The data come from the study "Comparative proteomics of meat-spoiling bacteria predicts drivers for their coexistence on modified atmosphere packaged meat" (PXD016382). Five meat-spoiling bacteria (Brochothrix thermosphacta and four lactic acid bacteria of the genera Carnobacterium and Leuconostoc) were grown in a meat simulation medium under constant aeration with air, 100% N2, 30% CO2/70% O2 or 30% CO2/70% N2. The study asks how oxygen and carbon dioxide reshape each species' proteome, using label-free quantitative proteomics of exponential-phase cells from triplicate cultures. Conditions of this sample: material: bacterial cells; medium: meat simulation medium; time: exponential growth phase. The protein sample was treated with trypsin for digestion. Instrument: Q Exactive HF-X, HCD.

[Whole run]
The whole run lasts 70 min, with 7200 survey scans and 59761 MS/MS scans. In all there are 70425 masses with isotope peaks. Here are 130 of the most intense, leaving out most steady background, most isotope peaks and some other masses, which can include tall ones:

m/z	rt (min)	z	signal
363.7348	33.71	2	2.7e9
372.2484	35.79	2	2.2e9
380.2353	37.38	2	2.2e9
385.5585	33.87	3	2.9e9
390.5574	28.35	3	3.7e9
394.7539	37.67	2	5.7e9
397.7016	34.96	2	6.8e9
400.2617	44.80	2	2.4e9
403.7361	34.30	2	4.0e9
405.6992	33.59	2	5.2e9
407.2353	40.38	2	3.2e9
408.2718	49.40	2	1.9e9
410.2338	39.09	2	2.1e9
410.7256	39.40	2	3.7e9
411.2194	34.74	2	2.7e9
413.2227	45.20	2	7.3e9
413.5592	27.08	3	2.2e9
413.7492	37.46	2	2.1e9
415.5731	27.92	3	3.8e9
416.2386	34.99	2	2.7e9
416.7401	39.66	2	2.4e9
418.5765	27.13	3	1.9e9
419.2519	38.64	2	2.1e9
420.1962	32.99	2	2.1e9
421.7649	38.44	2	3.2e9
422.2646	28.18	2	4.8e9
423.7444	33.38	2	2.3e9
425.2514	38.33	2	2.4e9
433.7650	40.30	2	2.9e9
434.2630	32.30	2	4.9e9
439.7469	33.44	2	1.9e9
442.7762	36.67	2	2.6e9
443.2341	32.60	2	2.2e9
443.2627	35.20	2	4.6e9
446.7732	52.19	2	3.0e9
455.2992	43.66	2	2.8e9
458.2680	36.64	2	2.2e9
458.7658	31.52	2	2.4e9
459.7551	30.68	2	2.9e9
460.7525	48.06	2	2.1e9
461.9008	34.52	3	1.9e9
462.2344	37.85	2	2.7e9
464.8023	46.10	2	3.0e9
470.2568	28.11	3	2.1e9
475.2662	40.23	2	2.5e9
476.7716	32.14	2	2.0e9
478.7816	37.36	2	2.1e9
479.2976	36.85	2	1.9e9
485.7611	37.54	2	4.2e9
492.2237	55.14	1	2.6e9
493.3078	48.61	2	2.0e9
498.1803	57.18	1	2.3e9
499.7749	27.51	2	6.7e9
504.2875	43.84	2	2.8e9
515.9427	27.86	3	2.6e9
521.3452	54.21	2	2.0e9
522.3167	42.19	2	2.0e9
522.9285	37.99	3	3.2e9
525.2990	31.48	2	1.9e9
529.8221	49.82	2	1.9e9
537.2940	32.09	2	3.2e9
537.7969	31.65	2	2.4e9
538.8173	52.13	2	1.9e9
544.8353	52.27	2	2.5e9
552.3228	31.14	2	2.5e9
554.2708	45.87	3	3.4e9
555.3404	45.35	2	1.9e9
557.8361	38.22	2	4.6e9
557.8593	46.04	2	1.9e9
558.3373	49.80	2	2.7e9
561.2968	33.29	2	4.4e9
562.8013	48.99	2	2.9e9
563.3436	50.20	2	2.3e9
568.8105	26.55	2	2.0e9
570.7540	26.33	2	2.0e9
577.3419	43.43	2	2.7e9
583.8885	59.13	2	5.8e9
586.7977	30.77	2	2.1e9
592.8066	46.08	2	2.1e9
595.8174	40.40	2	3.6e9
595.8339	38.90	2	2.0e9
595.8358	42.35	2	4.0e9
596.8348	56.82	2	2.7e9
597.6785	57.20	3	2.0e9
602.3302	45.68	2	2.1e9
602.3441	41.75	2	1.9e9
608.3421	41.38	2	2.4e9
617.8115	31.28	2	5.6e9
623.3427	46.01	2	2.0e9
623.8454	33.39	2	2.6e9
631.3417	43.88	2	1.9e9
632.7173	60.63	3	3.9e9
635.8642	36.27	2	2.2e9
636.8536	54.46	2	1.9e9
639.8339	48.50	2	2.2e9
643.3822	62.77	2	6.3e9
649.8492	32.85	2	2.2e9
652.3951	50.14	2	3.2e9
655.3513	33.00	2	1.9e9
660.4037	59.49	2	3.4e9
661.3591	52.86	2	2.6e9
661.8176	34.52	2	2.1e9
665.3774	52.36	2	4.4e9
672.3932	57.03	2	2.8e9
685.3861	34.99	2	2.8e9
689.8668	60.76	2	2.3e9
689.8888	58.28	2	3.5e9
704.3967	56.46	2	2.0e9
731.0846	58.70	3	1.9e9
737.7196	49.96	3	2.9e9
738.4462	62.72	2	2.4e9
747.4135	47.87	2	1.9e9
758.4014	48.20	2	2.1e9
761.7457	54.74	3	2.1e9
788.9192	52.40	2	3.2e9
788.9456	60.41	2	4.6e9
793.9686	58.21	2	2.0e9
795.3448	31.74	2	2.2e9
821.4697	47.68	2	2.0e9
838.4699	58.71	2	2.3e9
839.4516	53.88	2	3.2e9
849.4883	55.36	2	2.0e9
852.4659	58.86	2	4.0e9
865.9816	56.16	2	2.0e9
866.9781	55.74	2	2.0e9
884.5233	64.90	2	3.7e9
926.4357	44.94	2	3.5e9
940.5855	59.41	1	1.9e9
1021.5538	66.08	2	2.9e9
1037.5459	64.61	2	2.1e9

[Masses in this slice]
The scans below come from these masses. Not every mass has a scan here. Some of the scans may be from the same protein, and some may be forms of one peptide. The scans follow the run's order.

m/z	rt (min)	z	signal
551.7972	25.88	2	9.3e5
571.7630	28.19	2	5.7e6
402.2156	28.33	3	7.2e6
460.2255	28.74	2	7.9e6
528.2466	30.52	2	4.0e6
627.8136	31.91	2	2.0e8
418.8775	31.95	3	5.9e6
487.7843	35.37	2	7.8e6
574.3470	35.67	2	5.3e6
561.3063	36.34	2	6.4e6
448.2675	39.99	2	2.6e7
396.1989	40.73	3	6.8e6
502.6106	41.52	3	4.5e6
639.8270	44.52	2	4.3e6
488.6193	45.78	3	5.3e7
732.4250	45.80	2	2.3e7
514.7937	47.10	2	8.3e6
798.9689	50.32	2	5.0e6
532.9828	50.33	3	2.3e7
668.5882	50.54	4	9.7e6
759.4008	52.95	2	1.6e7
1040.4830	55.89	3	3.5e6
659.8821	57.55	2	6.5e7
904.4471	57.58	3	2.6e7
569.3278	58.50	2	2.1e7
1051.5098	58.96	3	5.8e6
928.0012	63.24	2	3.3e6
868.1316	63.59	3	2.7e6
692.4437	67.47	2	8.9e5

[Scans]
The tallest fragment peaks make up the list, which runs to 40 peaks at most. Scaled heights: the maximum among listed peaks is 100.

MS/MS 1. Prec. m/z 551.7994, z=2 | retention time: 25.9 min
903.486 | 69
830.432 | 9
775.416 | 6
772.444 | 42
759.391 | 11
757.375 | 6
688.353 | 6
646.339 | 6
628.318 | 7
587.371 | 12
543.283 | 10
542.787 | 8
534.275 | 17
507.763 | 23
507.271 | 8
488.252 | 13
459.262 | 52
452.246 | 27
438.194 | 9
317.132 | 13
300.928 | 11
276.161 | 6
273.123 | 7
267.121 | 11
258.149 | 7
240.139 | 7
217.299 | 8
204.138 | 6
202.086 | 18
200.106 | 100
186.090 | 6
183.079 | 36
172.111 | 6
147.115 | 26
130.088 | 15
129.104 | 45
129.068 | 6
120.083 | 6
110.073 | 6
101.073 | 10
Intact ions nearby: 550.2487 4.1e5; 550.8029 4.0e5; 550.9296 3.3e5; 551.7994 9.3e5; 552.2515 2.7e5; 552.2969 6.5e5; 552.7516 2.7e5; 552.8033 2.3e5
Sequence: AQMGQKPSQK
Confidence: medium
Source protein: UPF0154 protein CNY62_12735 (CNY62_12735, A0A1D2KTL0), if the peptide is right
Assignments: y1 (147.115); y4 (459.262); y7 (772.444); y8 (903.486); y8 2+ (452.246); b2 (200.106); y1-H2O (129.104); y1-NH3 (130.088); y2-NH3 (258.149); y9-H2O 2+ (507.271); y9-NH3 2+ (507.763); b2-NH3 (183.079); a2 (172.111); precursor-H2O 2+ (542.787); precursor-NH3 2+ (543.283); GQ internal (186.090); QMG internal (317.132); Imm-Q (101.073)

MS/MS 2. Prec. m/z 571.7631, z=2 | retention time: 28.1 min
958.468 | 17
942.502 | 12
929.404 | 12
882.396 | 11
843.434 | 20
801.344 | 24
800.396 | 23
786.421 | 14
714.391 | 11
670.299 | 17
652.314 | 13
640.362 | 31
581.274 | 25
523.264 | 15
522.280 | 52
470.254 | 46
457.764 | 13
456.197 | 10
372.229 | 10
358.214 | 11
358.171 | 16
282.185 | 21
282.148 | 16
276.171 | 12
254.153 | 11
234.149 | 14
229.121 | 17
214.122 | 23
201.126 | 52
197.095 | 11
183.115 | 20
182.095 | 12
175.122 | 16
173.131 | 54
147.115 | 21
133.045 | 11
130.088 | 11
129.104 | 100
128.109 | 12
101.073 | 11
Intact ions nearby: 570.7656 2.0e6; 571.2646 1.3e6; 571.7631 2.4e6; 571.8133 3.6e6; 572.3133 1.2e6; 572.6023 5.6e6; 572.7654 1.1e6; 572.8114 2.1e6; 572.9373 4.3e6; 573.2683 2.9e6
Sequence: VNQMM[+15.9949]SAMSK
Confidence: fairly high
Source protein: UPF0154 protein CNY62_12735 (CNY62_12735, A0A1D2KTL0)
Assignments: y1 (147.115); y2 (234.149); y5 (523.264); y6 (670.299); y7 (801.344); y8 (929.404); b2 (214.122); y1-H2O (129.104); y1-NH3 (130.088); b2-NH3 (197.095); b4-NH3 (456.197); Imm-Q (101.073)

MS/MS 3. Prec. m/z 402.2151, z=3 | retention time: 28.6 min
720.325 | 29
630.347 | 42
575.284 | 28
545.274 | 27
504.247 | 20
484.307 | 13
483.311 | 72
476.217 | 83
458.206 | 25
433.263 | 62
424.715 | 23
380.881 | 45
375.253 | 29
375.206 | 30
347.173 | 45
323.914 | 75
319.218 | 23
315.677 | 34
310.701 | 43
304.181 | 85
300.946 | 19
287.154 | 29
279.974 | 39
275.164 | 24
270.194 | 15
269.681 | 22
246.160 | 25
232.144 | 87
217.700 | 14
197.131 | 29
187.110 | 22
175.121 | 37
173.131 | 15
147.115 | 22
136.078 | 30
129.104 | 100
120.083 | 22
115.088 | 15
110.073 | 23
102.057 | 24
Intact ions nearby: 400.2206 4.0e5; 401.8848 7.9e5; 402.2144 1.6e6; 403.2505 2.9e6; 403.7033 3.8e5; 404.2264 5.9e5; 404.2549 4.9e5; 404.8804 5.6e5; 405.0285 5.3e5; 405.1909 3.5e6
Sequence: IRVNM[+15.9949]VEDGR
Confidence: high
Source protein: Septum site-determining protein MinD (minD, A0A1D2KDS7)
Assignments: y1 (175.121); y2 (232.144); y3 (347.173); y4 (476.217); y5 (575.284); b2 (270.194); b4 (483.311); b5 (630.347); b5 2+ (315.677); y4-H2O (458.206); precursor-CH4SO 3+ (380.881); Imm-E (102.057)

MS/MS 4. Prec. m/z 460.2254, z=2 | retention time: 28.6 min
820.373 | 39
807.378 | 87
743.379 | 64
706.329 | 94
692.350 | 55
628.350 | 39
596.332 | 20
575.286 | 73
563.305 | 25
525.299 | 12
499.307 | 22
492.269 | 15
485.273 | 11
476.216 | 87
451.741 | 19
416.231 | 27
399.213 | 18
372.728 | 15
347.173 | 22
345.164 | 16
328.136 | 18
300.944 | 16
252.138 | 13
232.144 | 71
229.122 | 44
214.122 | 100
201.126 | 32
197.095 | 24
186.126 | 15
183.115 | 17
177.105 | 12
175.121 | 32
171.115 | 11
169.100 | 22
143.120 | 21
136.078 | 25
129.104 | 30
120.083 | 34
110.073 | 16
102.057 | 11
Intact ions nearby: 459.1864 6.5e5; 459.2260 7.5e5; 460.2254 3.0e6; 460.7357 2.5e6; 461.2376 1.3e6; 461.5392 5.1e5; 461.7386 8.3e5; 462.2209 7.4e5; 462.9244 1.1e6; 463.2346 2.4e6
Compared with scan 3, the neutral mass is about 285.19 Da lighter. Recurring here: that scan's y1, y2, y3, y4 and y5. Moved by the same mass: that scan's b5 to 345.164 (b3 here).
Sequence: VNMVEDGR
Confidence: high
Source protein: Septum site-determining protein MinD (minD, A0A1D2KDS7)
Assignments: y1 (175.121); y2 (232.144); y3 (347.173); y4 (476.216); y5 (575.286); y6 (706.329); y7 (820.373); b2 (214.122); b3 (345.164); b2-NH3 (197.095); b3-NH3 (328.136); a2 (186.126); Imm-E (102.057)
Apparently also in the isolation window: IDEAM[+15.9949]VAR (2+), giving b2 (229.122); y4 (492.269); y5 (563.305); y6 (692.350); y7 (807.378)

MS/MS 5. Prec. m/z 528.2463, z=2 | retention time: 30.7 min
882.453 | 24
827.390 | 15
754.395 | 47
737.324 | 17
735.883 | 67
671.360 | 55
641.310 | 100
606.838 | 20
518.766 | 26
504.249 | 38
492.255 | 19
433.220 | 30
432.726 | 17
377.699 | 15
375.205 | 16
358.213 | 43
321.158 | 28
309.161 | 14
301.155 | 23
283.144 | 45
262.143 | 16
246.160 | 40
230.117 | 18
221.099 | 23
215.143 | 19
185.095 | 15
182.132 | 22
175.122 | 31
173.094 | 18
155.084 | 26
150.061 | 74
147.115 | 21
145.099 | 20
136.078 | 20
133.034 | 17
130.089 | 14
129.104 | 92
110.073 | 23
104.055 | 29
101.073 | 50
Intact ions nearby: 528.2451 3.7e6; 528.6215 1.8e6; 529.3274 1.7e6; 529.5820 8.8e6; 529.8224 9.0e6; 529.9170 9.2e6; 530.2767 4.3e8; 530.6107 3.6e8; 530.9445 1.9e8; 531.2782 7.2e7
Sequence: KVNQM[+15.9949]MSAM
Confidence: very low
Other contenders: KVNQMM[+15.9949]SAM, very low
The doubt is over which residue is modified.
Source protein: UPF0154 protein CNY62_12735 (CNY62_12735, A0A1D2KTL0), if the peptide is right
Assignments, assuming the first: y1 (150.061); y2 (221.099); b5 2+ (309.161); Imm-M (104.055)

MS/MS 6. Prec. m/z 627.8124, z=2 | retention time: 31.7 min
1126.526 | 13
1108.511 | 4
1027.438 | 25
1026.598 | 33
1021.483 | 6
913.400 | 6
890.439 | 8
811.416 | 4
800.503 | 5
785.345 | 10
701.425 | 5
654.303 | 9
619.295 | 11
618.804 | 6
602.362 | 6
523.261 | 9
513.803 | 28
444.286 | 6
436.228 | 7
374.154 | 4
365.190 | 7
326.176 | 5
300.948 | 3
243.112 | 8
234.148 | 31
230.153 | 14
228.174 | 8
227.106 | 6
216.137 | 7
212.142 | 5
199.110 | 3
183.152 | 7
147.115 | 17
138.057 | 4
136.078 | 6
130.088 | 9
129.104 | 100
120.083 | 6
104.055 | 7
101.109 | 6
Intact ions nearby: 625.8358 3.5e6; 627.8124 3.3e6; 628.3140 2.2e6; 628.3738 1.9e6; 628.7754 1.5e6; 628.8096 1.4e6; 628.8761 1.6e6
Compared with scan 2, this peptide measures about 112.10 Da heavier. The peaks in common include scan 2's y1, y2 and y5.
Sequence: KVNQMMSAMSK
Confidence: high
Source protein: UPF0154 protein CNY62_12735 (CNY62_12735, A0A1D2KTL0)
Assignments: y1 (147.115); y2 (234.148); y3 (365.190); y4 (436.228); y5 (523.261); y6 (654.303); y7 (785.345); y8 (913.400); y10 (1126.526); b2 (228.174); b8 (890.439); b9 (1021.483); b10 (1108.511); y1-H2O (129.104); y1-NH3 (130.088); y2-H2O (216.137); a1 (101.109); precursor-H2O 2+ (618.804); precursor-NH3 2+ (619.295); NQ internal (243.112); NQM internal (374.154); Imm-M (104.055)
Apparently also in the isolation window: TKPEVVGTPISK (2+), giving b2 (230.153); y4 (444.286); y6 (602.362); y7 (701.425); y8 (800.503); y10 (1026.598)

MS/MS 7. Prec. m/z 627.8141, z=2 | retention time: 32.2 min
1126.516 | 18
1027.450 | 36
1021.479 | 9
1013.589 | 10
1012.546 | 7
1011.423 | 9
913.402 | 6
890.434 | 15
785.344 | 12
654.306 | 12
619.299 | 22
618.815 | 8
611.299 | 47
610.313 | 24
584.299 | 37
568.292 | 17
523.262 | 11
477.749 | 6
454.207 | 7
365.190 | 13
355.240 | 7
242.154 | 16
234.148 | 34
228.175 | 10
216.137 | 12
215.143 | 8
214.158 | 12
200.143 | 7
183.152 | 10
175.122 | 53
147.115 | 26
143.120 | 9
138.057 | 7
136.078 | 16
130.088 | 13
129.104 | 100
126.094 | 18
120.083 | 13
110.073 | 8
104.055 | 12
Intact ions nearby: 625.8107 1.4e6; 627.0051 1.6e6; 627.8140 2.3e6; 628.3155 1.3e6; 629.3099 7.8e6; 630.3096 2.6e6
Same precursor as scan 6 and at about the same time. The peaks in common include scan 6's y1, y2, y3, y5, y6, y7, y8 and y10.
Sequence: KVNQMMSAMSK
Confidence: high
Source protein: UPF0154 protein CNY62_12735 (CNY62_12735, A0A1D2KTL0)
Assignments: y1 (147.115); y2 (234.148); y3 (365.190); y5 (523.262); y6 (654.306); y7 (785.344); y8 (913.402); y9 (1027.450); y10 (1126.516); b2 (228.175); b8 (890.434); b9 (1021.479); y1-H2O (129.104); y1-NH3 (130.088); y2-H2O (216.137); b5-NH3 (584.299); precursor-H2O 2+ (618.815); precursor-NH3 2+ (619.299); Imm-M (104.055)

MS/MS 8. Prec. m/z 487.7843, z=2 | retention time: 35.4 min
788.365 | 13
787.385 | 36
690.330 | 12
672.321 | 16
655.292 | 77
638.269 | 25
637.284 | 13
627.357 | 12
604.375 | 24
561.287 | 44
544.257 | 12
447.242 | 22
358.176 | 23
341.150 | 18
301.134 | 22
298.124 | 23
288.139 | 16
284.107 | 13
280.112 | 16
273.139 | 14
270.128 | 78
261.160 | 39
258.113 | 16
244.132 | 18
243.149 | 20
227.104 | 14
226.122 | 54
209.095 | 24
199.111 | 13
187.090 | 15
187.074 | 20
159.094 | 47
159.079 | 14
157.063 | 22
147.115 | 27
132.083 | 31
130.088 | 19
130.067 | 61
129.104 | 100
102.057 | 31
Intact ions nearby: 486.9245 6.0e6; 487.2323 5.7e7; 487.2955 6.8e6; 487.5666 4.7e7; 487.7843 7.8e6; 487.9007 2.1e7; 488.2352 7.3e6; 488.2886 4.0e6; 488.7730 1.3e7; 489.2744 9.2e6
Sequence: GEAIVITSGK
Confidence: fairly high
Source protein: Septum site-determining protein MinD (minD, A0A1D2KDS7)
Assignments: y1 (147.115); y6 (604.375); b2 (187.074); b3 (258.113); y1-NH3 (130.088); a2 (159.079)

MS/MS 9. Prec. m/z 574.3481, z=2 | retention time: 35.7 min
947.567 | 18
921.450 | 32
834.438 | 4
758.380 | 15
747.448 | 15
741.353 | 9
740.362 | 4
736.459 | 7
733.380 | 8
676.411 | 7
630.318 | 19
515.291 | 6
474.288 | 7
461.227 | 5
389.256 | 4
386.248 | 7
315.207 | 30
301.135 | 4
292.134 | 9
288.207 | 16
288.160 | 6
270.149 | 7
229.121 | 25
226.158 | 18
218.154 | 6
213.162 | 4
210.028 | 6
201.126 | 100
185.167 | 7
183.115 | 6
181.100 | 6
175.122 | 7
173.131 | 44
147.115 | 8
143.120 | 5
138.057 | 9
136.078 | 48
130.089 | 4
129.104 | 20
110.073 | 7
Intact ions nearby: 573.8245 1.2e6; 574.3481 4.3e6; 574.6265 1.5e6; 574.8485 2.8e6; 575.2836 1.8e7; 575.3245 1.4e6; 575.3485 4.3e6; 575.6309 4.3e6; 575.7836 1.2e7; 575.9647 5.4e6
Sequence: SISIASSLNKK
Confidence: high
Source protein: N-acetyltransferase (CNY62_03080, A0A1D2LWG5)
Assignments: y1 (147.115); y3 (389.256); y6 (676.411); y7 (747.448); y9 (947.567); y9 2+ (474.288); b2 (201.126); b3 (288.160); y1-H2O (129.104); y1-NH3 (130.089); b2-H2O (183.115); b3-H2O (270.149); a2 (173.131)
Apparently also in the isolation window: DLYQDEAPKA (2+), giving y2 (218.154); b2 (229.121); y3 (315.207); y4 (386.248); y5 (515.291); y6 (630.318); y7 (758.380); y8 (921.450)

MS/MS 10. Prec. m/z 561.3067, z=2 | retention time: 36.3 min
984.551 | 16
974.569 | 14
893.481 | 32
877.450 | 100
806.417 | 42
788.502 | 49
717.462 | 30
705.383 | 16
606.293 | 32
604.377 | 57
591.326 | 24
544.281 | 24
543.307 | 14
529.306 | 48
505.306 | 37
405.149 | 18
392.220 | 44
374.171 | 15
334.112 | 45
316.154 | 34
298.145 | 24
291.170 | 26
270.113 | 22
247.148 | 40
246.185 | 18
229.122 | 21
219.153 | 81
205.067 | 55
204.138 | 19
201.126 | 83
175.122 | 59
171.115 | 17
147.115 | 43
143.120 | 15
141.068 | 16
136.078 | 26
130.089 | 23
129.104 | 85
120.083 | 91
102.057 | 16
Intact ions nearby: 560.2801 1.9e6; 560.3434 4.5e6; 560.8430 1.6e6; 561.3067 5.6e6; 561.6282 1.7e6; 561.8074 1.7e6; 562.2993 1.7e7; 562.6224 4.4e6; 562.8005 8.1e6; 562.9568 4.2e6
Compared with scan 8, this peptide measures about 147.04 Da heavier. The peaks in common include that scan's y1 and y6. Moved by the same mass: that scan's b2 to 334.112 (b3 here), b3 to 405.149 (b4 here).
Sequence: M[+15.9949]GEAIVITSGK
Confidence: high
Source protein: Septum site-determining protein MinD (minD, A0A1D2KDS7)
Assignments: y1 (147.115); y2 (204.138); y3 (291.170); y4 (392.220); y5 (505.306); y6 (604.377); y7 (717.462); y8 (788.502); y10 (974.569); b2 (205.067); b3 (334.112); b4 (405.149); y1-H2O (129.104); y1-NH3 (130.089); b2-CH4SO (141.068); b3-CH4SO (270.113); precursor-CH4SO 2+ (529.306); Imm-E (102.057)

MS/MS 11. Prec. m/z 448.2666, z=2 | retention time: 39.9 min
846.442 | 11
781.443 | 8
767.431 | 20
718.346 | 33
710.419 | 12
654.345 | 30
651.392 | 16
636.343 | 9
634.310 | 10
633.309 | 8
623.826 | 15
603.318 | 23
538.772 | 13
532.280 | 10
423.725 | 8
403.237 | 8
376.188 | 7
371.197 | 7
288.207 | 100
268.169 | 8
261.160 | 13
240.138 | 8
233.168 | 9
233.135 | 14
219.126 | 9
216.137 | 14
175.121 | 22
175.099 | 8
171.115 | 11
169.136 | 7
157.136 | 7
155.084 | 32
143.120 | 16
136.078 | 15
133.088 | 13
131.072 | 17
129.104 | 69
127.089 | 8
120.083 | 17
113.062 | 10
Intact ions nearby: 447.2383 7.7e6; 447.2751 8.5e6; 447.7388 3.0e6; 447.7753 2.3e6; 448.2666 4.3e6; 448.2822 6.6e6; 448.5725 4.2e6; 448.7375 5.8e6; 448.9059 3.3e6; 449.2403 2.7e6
Sequence: KLGFFQR
Confidence: fairly high
Source protein: Septum site-determining protein MinD (minD, A0A1D2KDS7)
Assignments: y1 (175.121); y5 (654.345); y6 (767.431); Imm-F (120.083)

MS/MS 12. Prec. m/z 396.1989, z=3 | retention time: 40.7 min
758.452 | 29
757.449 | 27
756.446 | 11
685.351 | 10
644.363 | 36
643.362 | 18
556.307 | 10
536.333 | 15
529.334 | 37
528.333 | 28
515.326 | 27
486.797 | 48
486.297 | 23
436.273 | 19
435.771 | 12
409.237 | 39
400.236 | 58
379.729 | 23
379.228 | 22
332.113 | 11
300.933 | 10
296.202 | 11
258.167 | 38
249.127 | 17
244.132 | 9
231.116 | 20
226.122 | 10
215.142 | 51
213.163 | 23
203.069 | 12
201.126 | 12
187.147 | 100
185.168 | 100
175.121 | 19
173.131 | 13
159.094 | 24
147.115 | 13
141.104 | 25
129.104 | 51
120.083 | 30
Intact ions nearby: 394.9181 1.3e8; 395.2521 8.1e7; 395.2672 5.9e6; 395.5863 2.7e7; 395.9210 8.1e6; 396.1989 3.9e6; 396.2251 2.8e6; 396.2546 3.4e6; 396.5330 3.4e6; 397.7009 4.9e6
Sequence: IWSDEFPHR
Confidence: fairly high
Source protein: MarR family transcriptional regulator (BTBSAS_100013, A0A1D2L726)
Assignments: y1 (175.121); y3 (409.237); y4 (556.307); y5 (685.351); Imm-F (120.083); Imm-W (159.094)

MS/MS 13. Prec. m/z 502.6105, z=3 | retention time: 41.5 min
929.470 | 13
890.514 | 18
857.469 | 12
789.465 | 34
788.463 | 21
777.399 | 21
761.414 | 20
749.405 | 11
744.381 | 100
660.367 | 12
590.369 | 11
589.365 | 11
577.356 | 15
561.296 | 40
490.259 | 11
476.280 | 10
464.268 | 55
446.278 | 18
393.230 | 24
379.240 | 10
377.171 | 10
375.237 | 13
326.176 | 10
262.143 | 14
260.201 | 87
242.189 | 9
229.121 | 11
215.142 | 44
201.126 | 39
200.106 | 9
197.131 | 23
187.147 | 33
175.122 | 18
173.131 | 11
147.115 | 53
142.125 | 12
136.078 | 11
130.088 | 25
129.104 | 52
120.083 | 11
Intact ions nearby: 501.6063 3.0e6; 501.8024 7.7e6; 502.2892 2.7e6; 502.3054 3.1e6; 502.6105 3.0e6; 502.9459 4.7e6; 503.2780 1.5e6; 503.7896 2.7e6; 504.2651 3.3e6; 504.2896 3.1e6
Sequence: VKEAVETGDIAAFR
Confidence: fairly high
Source protein: Small ribosomal subunit biogenesis GTPase RsgA (rsgA, A0A1D2LHF2)
Assignments: y1 (175.122); y3 (393.230); y4 (464.268); y5 (577.356); y7 (749.405); b9 (929.470); Imm-F (120.083)

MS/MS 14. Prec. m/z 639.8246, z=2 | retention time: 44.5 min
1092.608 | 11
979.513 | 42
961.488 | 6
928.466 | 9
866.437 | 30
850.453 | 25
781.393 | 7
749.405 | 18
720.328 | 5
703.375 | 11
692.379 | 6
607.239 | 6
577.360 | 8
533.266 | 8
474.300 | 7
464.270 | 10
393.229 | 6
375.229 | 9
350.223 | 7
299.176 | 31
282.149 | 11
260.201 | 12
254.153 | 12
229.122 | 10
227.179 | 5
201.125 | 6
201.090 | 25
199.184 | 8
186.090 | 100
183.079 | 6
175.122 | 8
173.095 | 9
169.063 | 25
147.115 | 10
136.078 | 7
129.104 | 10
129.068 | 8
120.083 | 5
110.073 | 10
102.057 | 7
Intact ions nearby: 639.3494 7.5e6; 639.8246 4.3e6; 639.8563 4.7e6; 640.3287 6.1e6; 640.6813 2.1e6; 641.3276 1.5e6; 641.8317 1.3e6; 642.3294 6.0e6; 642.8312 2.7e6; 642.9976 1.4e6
Against scan 13, this peptide measures about 227.18 Da lighter. The peaks in common include that scan's y1, y3, y4, y5 and y7.
Sequence: EAVETGDIAAFR
Confidence: fairly high
Source protein: Small ribosomal subunit biogenesis GTPase RsgA (rsgA, A0A1D2LHF2)
Assignments: y1 (175.122); y3 (393.229); y4 (464.270); y5 (577.360); y6 (692.379); y7 (749.405); y8 (850.453); b2 (201.090); y9-H2O (961.488); b2-H2O (183.079); b3-H2O (282.149); a1 (102.057); a2 (173.095); Imm-F (120.083)

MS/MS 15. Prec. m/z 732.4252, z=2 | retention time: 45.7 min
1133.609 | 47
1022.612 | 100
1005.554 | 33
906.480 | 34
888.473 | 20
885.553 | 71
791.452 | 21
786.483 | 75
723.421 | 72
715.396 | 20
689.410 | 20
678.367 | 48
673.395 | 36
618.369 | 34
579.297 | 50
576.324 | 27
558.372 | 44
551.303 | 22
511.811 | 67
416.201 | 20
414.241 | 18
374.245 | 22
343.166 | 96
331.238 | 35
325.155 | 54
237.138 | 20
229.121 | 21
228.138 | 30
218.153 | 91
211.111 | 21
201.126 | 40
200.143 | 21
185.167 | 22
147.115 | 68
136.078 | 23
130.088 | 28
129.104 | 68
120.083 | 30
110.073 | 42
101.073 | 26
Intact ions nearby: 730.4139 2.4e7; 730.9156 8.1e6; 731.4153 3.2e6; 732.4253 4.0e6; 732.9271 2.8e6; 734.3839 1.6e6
Sequence: EVNVHVIDVQIAK
Confidence: high
Source protein: Asp23/Gls24 family envelope stress response protein (BTBSAS_100034, A0A1D2KQA6)
Assignments: y1 (147.115); y2 (218.153); y3 (331.238); y5 (558.372); y6 (673.395); y7 (786.483); y8 (885.553); y9 (1022.612); y9 2+ (511.811); y11 2+ (618.369); b2 (229.121); b3 (343.166); b5 (579.297); b6 (678.367); b7 (791.452); b8 (906.480); b9 (1005.554); b10 (1133.609); y1-H2O (129.104); y1-NH3 (130.088); y2-H2O (200.143); b2-H2O (211.111); b3-H2O (325.155); b8-H2O (888.473); a2 (201.126); a5 (551.303); precursor-H2O 2+ (723.421); VQ internal (228.138); VH internal (237.138); Imm-Q (101.073); Imm-H (110.073)

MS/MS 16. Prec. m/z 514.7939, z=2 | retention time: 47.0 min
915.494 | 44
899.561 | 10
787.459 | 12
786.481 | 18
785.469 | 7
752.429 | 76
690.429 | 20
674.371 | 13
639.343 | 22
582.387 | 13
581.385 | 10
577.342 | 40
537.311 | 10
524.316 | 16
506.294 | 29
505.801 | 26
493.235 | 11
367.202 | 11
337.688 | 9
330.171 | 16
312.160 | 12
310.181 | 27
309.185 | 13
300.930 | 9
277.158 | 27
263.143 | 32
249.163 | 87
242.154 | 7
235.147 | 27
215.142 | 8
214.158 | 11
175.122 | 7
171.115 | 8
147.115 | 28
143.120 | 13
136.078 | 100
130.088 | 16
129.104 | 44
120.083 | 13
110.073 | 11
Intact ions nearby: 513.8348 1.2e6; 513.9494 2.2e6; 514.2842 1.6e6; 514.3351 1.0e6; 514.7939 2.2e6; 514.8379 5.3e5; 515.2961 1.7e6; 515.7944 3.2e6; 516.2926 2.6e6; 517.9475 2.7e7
Sequence: IYIDTLYK
Confidence: high
Source protein: N-acetyltransferase (CNY62_03080, A0A1D2LWG5)
Assignments: y1 (147.115); y2 (310.181); y4 (524.316); y5 (639.343); y6 (752.429); y7 (915.494); b2 (277.158); y1-H2O (129.104); y1-NH3 (130.088); a2 (249.163); TL internal (215.142); IDT-H2O internal (312.160); IDT internal (330.171); YIDT internal (493.235); Imm-Y (136.078)

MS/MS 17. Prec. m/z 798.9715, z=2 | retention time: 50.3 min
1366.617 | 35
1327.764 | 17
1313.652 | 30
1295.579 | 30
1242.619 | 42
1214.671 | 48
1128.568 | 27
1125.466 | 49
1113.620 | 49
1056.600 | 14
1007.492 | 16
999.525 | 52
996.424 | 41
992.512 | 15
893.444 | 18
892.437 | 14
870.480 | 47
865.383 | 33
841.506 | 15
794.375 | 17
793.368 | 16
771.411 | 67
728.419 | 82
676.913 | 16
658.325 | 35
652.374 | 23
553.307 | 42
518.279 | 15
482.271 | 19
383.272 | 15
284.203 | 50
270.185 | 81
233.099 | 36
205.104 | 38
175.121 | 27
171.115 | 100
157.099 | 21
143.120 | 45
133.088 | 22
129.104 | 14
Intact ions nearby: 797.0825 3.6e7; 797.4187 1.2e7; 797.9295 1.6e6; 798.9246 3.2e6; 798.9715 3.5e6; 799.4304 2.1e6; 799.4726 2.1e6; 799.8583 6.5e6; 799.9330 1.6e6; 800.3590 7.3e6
Sequence: AVVLTGSQIPLSFHK
Confidence: high
Source protein: asparaginase (ansA, A0A1D2KG74)
Assignments: y4 (518.279); y6 (728.419); y7 (841.506); y9 (1056.600); y10 (1113.620); y11 (1214.671); y12 (1327.764); b2 (171.115); b3 (270.185); b4 (383.272); y1-H2O (129.104); a2 (143.120)
Apparently also in the isolation window: TMAGLEMTEEMAER (2+), giving y1 (175.121); b2 (233.099); y7 (865.383); y8 (996.424); y9 (1125.466); y11 (1295.579); y12 (1366.617)

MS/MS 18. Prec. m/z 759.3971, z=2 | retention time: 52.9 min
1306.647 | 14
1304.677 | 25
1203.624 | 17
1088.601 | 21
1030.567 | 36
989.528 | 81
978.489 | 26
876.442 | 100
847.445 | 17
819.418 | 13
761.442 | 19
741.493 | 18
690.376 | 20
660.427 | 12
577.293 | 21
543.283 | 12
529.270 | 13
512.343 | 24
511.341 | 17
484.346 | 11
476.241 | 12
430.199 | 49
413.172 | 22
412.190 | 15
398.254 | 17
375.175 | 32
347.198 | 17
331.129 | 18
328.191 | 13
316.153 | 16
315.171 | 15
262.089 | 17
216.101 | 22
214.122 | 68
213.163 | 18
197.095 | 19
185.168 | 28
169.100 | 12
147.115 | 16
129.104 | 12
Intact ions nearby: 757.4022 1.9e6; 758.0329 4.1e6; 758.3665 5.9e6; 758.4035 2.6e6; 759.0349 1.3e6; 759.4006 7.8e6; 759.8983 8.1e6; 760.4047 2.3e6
Sequence: VNTDVLGELTEAEK
Confidence: high
Source protein: MarR family transcriptional regulator (BTBSAS_100013, A0A1D2L726)
Assignments: y1 (147.115); y3 (347.198); y4 (476.241); y5 (577.293); y6 (690.376); y7 (819.418); y8 (876.442); y9 (989.528); y10 (1088.601); y11 (1203.624); y12 (1304.677); b2 (214.122); b3 (315.171); b4 (430.199); b5 (529.270); y1-H2O (129.104); b2-NH3 (197.095); b4-H2O (412.190); b4-NH3 (413.172); VL-CO internal (185.168); VL internal (213.163); NT internal (216.101); TDV internal (316.153); DVL internal (328.191); NTD internal (331.129)

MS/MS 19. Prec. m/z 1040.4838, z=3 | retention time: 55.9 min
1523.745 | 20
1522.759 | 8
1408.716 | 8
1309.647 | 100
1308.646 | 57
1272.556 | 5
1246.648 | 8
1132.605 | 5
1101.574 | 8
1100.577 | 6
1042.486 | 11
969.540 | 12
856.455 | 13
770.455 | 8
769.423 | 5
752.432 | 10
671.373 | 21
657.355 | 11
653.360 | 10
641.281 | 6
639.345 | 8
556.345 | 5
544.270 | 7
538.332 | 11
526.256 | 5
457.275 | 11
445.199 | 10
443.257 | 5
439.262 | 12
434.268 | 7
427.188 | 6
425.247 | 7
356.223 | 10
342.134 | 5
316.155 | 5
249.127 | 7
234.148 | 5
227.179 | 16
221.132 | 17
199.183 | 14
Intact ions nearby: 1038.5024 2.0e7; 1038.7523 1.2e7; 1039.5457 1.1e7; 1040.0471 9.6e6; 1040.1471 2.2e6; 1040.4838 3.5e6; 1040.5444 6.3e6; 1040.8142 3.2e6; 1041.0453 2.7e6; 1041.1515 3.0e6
Sequence: TFSDTFEKDNSPEDMQNYLSTAYSLSK as its M+1 isotope
Confidence: fairly high
Source protein: N-acetyltransferase (CNY62_03080, A0A1D2LWG5)
Assignments: y2 (234.148); y4 (434.268); y7 (769.423); y8 (856.455); y9 (969.540); y10 (1132.605); y11 (1246.648); b2 (249.127); b11 (1272.556); a2 (221.132)

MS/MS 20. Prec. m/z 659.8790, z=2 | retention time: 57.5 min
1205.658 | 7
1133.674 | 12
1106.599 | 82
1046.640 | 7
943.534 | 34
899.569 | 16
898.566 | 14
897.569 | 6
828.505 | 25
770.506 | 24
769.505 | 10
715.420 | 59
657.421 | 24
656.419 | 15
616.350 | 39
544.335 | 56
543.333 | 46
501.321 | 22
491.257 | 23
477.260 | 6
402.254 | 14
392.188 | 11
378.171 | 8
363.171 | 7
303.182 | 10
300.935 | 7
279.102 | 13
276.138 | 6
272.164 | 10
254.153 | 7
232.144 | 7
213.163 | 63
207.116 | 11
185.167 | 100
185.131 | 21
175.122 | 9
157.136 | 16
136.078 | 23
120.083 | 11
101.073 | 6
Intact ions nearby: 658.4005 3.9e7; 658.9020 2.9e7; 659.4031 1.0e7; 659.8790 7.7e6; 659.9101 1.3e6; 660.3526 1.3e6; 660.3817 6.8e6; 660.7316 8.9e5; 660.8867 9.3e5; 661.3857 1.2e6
Sequence: IVYDIVDVVAGR
Confidence: high
Source protein: Septum site-determining protein MinD (minD, A0A1D2KDS7)
Assignments: y1 (175.122); y2 (232.144); y3 (303.182); y4 (402.254); y5 (501.321); y6 (616.350); y7 (715.420); y8 (828.505); y9 (943.534); y10 (1106.599); b2 (213.163); b4 (491.257); a2 (185.167); YD internal (279.102); VYD internal (378.171); YDI internal (392.188); Imm-Y (136.078)
Apparently also in the isolation window: LASFQLIPISAR (2+), giving b2 (185.131); b3 (272.164); y5 (543.333); y6 (656.419); y7 (769.505); y8 (897.569)

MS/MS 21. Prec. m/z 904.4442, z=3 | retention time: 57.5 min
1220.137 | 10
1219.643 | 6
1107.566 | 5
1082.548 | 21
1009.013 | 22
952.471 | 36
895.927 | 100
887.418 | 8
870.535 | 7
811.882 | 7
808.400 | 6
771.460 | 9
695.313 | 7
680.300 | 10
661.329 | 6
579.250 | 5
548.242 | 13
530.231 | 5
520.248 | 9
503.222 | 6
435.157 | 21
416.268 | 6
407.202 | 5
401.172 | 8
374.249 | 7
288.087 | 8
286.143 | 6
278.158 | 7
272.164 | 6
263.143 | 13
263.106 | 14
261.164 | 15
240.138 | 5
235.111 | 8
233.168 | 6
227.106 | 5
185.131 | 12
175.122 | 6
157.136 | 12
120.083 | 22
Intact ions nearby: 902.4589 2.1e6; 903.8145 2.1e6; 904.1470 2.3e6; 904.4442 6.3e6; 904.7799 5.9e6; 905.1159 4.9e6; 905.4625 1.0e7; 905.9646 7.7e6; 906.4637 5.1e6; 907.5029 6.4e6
Sequence: FDGDLFLLPAAQNSDKDAITGDEMK
Confidence: fairly high
Source protein: Septum site-determining protein MinD (minD, A0A1D2KDS7)
Assignments: y2 (278.158); y3 (407.202); y5 (579.250); y6 (680.300); y15 2+ (811.882); y17 2+ (895.927); y18 2+ (952.471); y19 2+ (1009.013); y20 2+ (1082.548); b2 (263.106); b4 (435.157); b5 (548.242); b6 (695.313); b7 (808.400); y17-NH3 2+ (887.418); b5-H2O (530.231); a2 (235.111); a5 (520.248); AI-CO internal (157.136); AI internal (185.131); LF-CO internal (233.168); PAA internal (240.138); LF internal (261.164); ITG internal (272.164); GDL internal (286.143); DGD internal (288.087); LFL internal (374.249); DGDL internal (401.172); Imm-F (120.083)

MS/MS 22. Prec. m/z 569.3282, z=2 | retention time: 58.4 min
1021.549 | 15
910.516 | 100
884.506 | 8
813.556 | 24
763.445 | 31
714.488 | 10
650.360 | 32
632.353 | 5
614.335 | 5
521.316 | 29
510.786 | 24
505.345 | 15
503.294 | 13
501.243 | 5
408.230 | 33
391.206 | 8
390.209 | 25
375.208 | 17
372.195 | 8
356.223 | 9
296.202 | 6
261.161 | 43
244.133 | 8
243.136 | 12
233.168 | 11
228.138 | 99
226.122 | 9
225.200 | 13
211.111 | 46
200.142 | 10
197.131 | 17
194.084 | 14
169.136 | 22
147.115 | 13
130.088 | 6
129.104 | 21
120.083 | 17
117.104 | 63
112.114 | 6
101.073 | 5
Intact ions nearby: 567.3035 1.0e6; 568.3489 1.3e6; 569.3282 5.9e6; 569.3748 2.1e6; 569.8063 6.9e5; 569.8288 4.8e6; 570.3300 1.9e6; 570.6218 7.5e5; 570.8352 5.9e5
Sequence: VQFLELFNK
Confidence: high
Source protein: MarR family transcriptional regulator (BTBSAS_100013, A0A1D2L726)
Assignments: y1 (147.115); y2 (261.161); y3 (408.230); y4 (521.316); y5 (650.360); y6 (763.445); y7 (910.516); b2 (228.138); b3 (375.208); y1-H2O (129.104); y1-NH3 (130.088); y2-NH3 (244.133); y3-NH3 (391.206); y5-H2O (632.353); y8-NH3 (1021.549); y8-H2O 2+ (510.786); b2-NH3 (211.111); a2 (200.142); LE internal (243.136); LEL internal (356.223); FLE-H2O internal (372.195); FLE internal (390.209); FLEL internal (503.294); Imm-Q (101.073); Imm-F (120.083)

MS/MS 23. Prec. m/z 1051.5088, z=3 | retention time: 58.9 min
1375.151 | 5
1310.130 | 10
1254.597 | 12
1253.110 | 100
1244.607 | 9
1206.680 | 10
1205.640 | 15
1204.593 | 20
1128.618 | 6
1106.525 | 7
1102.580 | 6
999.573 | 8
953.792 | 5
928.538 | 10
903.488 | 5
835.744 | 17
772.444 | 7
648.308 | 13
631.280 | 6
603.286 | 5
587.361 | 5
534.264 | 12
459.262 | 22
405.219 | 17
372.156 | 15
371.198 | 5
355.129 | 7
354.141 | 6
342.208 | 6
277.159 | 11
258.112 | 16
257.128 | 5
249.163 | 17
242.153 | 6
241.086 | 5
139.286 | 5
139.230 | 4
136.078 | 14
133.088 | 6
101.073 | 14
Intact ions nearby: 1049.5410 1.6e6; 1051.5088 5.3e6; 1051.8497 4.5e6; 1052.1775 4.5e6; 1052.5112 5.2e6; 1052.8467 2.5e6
Sequence: YLQENPPVNEQMLTMMMAQMGQKPSQK
Confidence: fairly high
Source protein: UPF0154 protein CNY62_12735 (CNY62_12735, A0A1D2KTL0)
Assignments: y4 (459.262); y5 (587.361); y7 (772.444); y8 (903.488); y10 (1102.580); y19 2+ (1106.525); y21 2+ (1204.593); y22 2+ (1253.110); y23 2+ (1310.130); b2 (277.159); b3 (405.219); b4 (534.264); b5 (648.308); y22-NH3 2+ (1244.607); b5-NH3 (631.280); a2 (249.163); LQ internal (242.153); QE internal (258.112); LQE internal (371.198); QEN internal (372.156); Imm-Q (101.073); Imm-Y (136.078)

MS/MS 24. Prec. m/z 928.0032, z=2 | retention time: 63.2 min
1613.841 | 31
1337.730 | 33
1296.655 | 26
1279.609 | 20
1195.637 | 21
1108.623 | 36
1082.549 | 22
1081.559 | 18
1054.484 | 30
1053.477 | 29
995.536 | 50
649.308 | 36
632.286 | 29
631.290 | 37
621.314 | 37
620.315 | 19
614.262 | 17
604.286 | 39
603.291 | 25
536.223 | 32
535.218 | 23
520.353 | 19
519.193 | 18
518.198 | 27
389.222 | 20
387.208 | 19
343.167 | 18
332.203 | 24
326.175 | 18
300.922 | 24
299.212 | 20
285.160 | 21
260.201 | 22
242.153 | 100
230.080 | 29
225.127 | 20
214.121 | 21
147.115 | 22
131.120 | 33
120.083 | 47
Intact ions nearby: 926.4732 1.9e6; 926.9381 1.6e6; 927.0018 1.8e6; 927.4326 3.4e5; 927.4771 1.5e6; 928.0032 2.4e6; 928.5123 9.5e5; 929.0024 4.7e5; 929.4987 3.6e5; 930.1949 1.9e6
Sequence: LQFETQLC[+57.0215]SDIFLLK
Confidence: high
Source protein: asparaginase (ansA, A0A1D2KG74)
Assignments: y1 (147.115); y2 (260.201); y4 (520.353); y8 (995.536); y9 (1108.623); y11 (1337.730); y13 (1613.841); b2 (242.153); b3 (389.222); b2-NH3 (225.127); Imm-F (120.083)

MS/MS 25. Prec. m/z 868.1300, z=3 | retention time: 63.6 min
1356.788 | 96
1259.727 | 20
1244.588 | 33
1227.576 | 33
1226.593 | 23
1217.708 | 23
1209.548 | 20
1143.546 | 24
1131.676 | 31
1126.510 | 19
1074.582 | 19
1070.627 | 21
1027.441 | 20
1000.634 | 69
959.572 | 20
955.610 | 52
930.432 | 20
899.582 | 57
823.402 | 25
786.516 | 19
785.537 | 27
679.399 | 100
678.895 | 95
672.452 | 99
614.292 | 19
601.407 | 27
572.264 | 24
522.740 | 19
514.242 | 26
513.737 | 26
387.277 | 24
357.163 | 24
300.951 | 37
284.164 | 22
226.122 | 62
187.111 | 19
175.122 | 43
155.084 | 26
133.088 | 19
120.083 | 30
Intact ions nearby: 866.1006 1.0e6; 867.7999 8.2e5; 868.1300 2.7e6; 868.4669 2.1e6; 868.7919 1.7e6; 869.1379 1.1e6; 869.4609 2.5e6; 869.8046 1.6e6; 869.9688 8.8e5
Sequence: QSDMAHFLNVTPGAMTNIATIIVR as its M+2 isotope
Confidence: high
Source protein: MarR family transcriptional regulator (BTBSAS_100013, A0A1D2L726)
Assignments: y1 (175.122); y3 (387.277); y5 (601.407); y6 (672.452); y7 (785.537); y8 (899.582); y9 (1000.634); y10 (1131.676); y12 (1259.727); y13 (1356.788); y13 2+ (678.895); b8 (930.432); b9 2+ (522.740); b10 (1143.546); b11 (1244.588); b9-NH3 (1027.441); b9-H2O 2+ (513.737); b10-NH3 (1126.510); b11-H2O (1226.593); b11-NH3 (1227.576); b11-NH3 2+ (614.292); PG internal (155.084); PGA internal (226.122); PGAM internal (357.163); Imm-F (120.083); b9-H2O 2+ isotope (514.242); y13 2+ isotope (679.399)

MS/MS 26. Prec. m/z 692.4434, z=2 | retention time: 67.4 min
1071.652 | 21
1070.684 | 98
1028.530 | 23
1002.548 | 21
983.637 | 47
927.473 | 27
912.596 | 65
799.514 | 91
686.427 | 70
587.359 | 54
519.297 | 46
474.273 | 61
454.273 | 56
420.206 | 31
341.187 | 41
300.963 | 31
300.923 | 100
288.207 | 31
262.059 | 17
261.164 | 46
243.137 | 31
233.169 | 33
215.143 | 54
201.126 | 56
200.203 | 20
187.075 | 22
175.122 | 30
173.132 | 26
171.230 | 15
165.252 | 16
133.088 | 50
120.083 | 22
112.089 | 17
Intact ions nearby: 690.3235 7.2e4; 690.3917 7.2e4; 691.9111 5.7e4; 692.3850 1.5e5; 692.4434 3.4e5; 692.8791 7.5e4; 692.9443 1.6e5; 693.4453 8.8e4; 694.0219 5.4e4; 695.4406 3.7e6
Sequence: ISISALLVLGELR
Confidence: high
Source protein: MarR family transcriptional regulator (BTBSAS_100013, A0A1D2L726)
Assignments: y1 (175.122); y2 (288.207); y4 (474.273); y5 (587.359); y6 (686.427); y7 (799.514); y8 (912.596); y9 (983.637); b2 (201.126); b5-H2O (454.273); a2 (173.132); GE internal (187.075); EL-CO internal (215.143); EL internal (243.137); Imm-R-NH3 (112.089)

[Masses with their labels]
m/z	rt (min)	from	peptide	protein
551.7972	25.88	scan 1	AQMGQKPSQK (uncertain)	UPF0154 protein CNY62_12735 (A0A1D2KTL0), if the peptide is right
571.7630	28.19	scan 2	VNQMM[+15.9949]SAMSK	UPF0154 protein CNY62_12735 (A0A1D2KTL0)
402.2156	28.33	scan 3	IRVNM[+15.9949]VEDGR	minD
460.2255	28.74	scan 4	VNMVEDGR	minD
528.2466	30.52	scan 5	KVNQM[+15.9949]MSAM (only a guess)	UPF0154 protein CNY62_12735 (A0A1D2KTL0), if the peptide is right
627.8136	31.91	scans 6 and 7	KVNQMMSAMSK	UPF0154 protein CNY62_12735 (A0A1D2KTL0)
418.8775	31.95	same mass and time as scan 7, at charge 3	KVNQMMSAMSK	UPF0154 protein CNY62_12735 (A0A1D2KTL0)
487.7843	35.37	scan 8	GEAIVITSGK	minD
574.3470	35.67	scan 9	SISIASSLNKK	N-acetyltransferase (A0A1D2LWG5)
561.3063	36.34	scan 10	M[+15.9949]GEAIVITSGK	minD
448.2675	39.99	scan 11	KLGFFQR	minD
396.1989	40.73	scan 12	IWSDEFPHR	MarR family transcriptional regulator (A0A1D2L726)
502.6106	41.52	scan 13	VKEAVETGDIAAFR	rsgA
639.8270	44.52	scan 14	EAVETGDIAAFR	rsgA
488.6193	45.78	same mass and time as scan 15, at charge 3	EVNVHVIDVQIAK	Asp23/Gls24 family envelope stress response protein (A0A1D2KQA6)
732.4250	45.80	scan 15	EVNVHVIDVQIAK	Asp23/Gls24 family envelope stress response protein (A0A1D2KQA6)
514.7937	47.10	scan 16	IYIDTLYK	N-acetyltransferase (A0A1D2LWG5)
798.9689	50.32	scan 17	AVVLTGSQIPLSFHK	ansA
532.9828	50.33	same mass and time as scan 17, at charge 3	AVVLTGSQIPLSFHK	ansA
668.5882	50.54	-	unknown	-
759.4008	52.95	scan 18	VNTDVLGELTEAEK	MarR family transcriptional regulator (A0A1D2L726)
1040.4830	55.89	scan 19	TFSDTFEKDNSPEDMQNYLSTAYSLSK as its M+1 isotope	N-acetyltransferase (A0A1D2LWG5)
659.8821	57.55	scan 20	IVYDIVDVVAGR	minD
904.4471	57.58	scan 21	FDGDLFLLPAAQNSDKDAITGDEMK	minD
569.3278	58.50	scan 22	VQFLELFNK	MarR family transcriptional regulator (A0A1D2L726)
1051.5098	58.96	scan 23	YLQENPPVNEQMLTMMMAQMGQKPSQK	UPF0154 protein CNY62_12735 (A0A1D2KTL0)
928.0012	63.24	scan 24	LQFETQLC[+57.0215]SDIFLLK	ansA
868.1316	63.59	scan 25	QSDMAHFLNVTPGAMTNIATIIVR as its M+2 isotope	MarR family transcriptional regulator (A0A1D2L726)
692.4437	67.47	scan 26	ISISALLVLGELR	MarR family transcriptional regulator (A0A1D2L726)

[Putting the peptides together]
- Scans 2, 6, 7 and 23: 3 peptides of UPF0154 protein CNY62_12735 (CNY62_12735, A0A1D2KTL0). These scans cover residues 32-69 of its 86 residues. Scans 1 and 5 may belong here too.
- Scans 3, 4, 8, 10, 11, 20 and 21: 7 peptides of Septum site-determining protein MinD (minD, A0A1D2KDS7). These scans cover residues 1-11, 56-67, 80-104, 175-184 and 252-258 of its 264 residues.
- Scans 9, 16 and 19: 3 peptides of N-acetyltransferase (CNY62_03080, A0A1D2LWG5). These scans cover residues 22-48, 95-102 and 114-124 of its 172 residues.
- Scans 12, 18, 22, 25 and 26: 5 peptides of MarR family transcriptional regulator (BTBSAS_100013, A0A1D2L726). These scans cover residues 22-43, 50-73 and 111-133 of its 140 residues.
- Scans 13 and 14: 2 peptides of Small ribosomal subunit biogenesis GTPase RsgA (rsgA, A0A1D2LHF2). These scans cover residues 263-276 of its 294 residues.
- Scans 17 and 24: 2 peptides of asparaginase (ansA, A0A1D2KG74). These scans cover residues 109-123 and 198-212 of its 340 residues.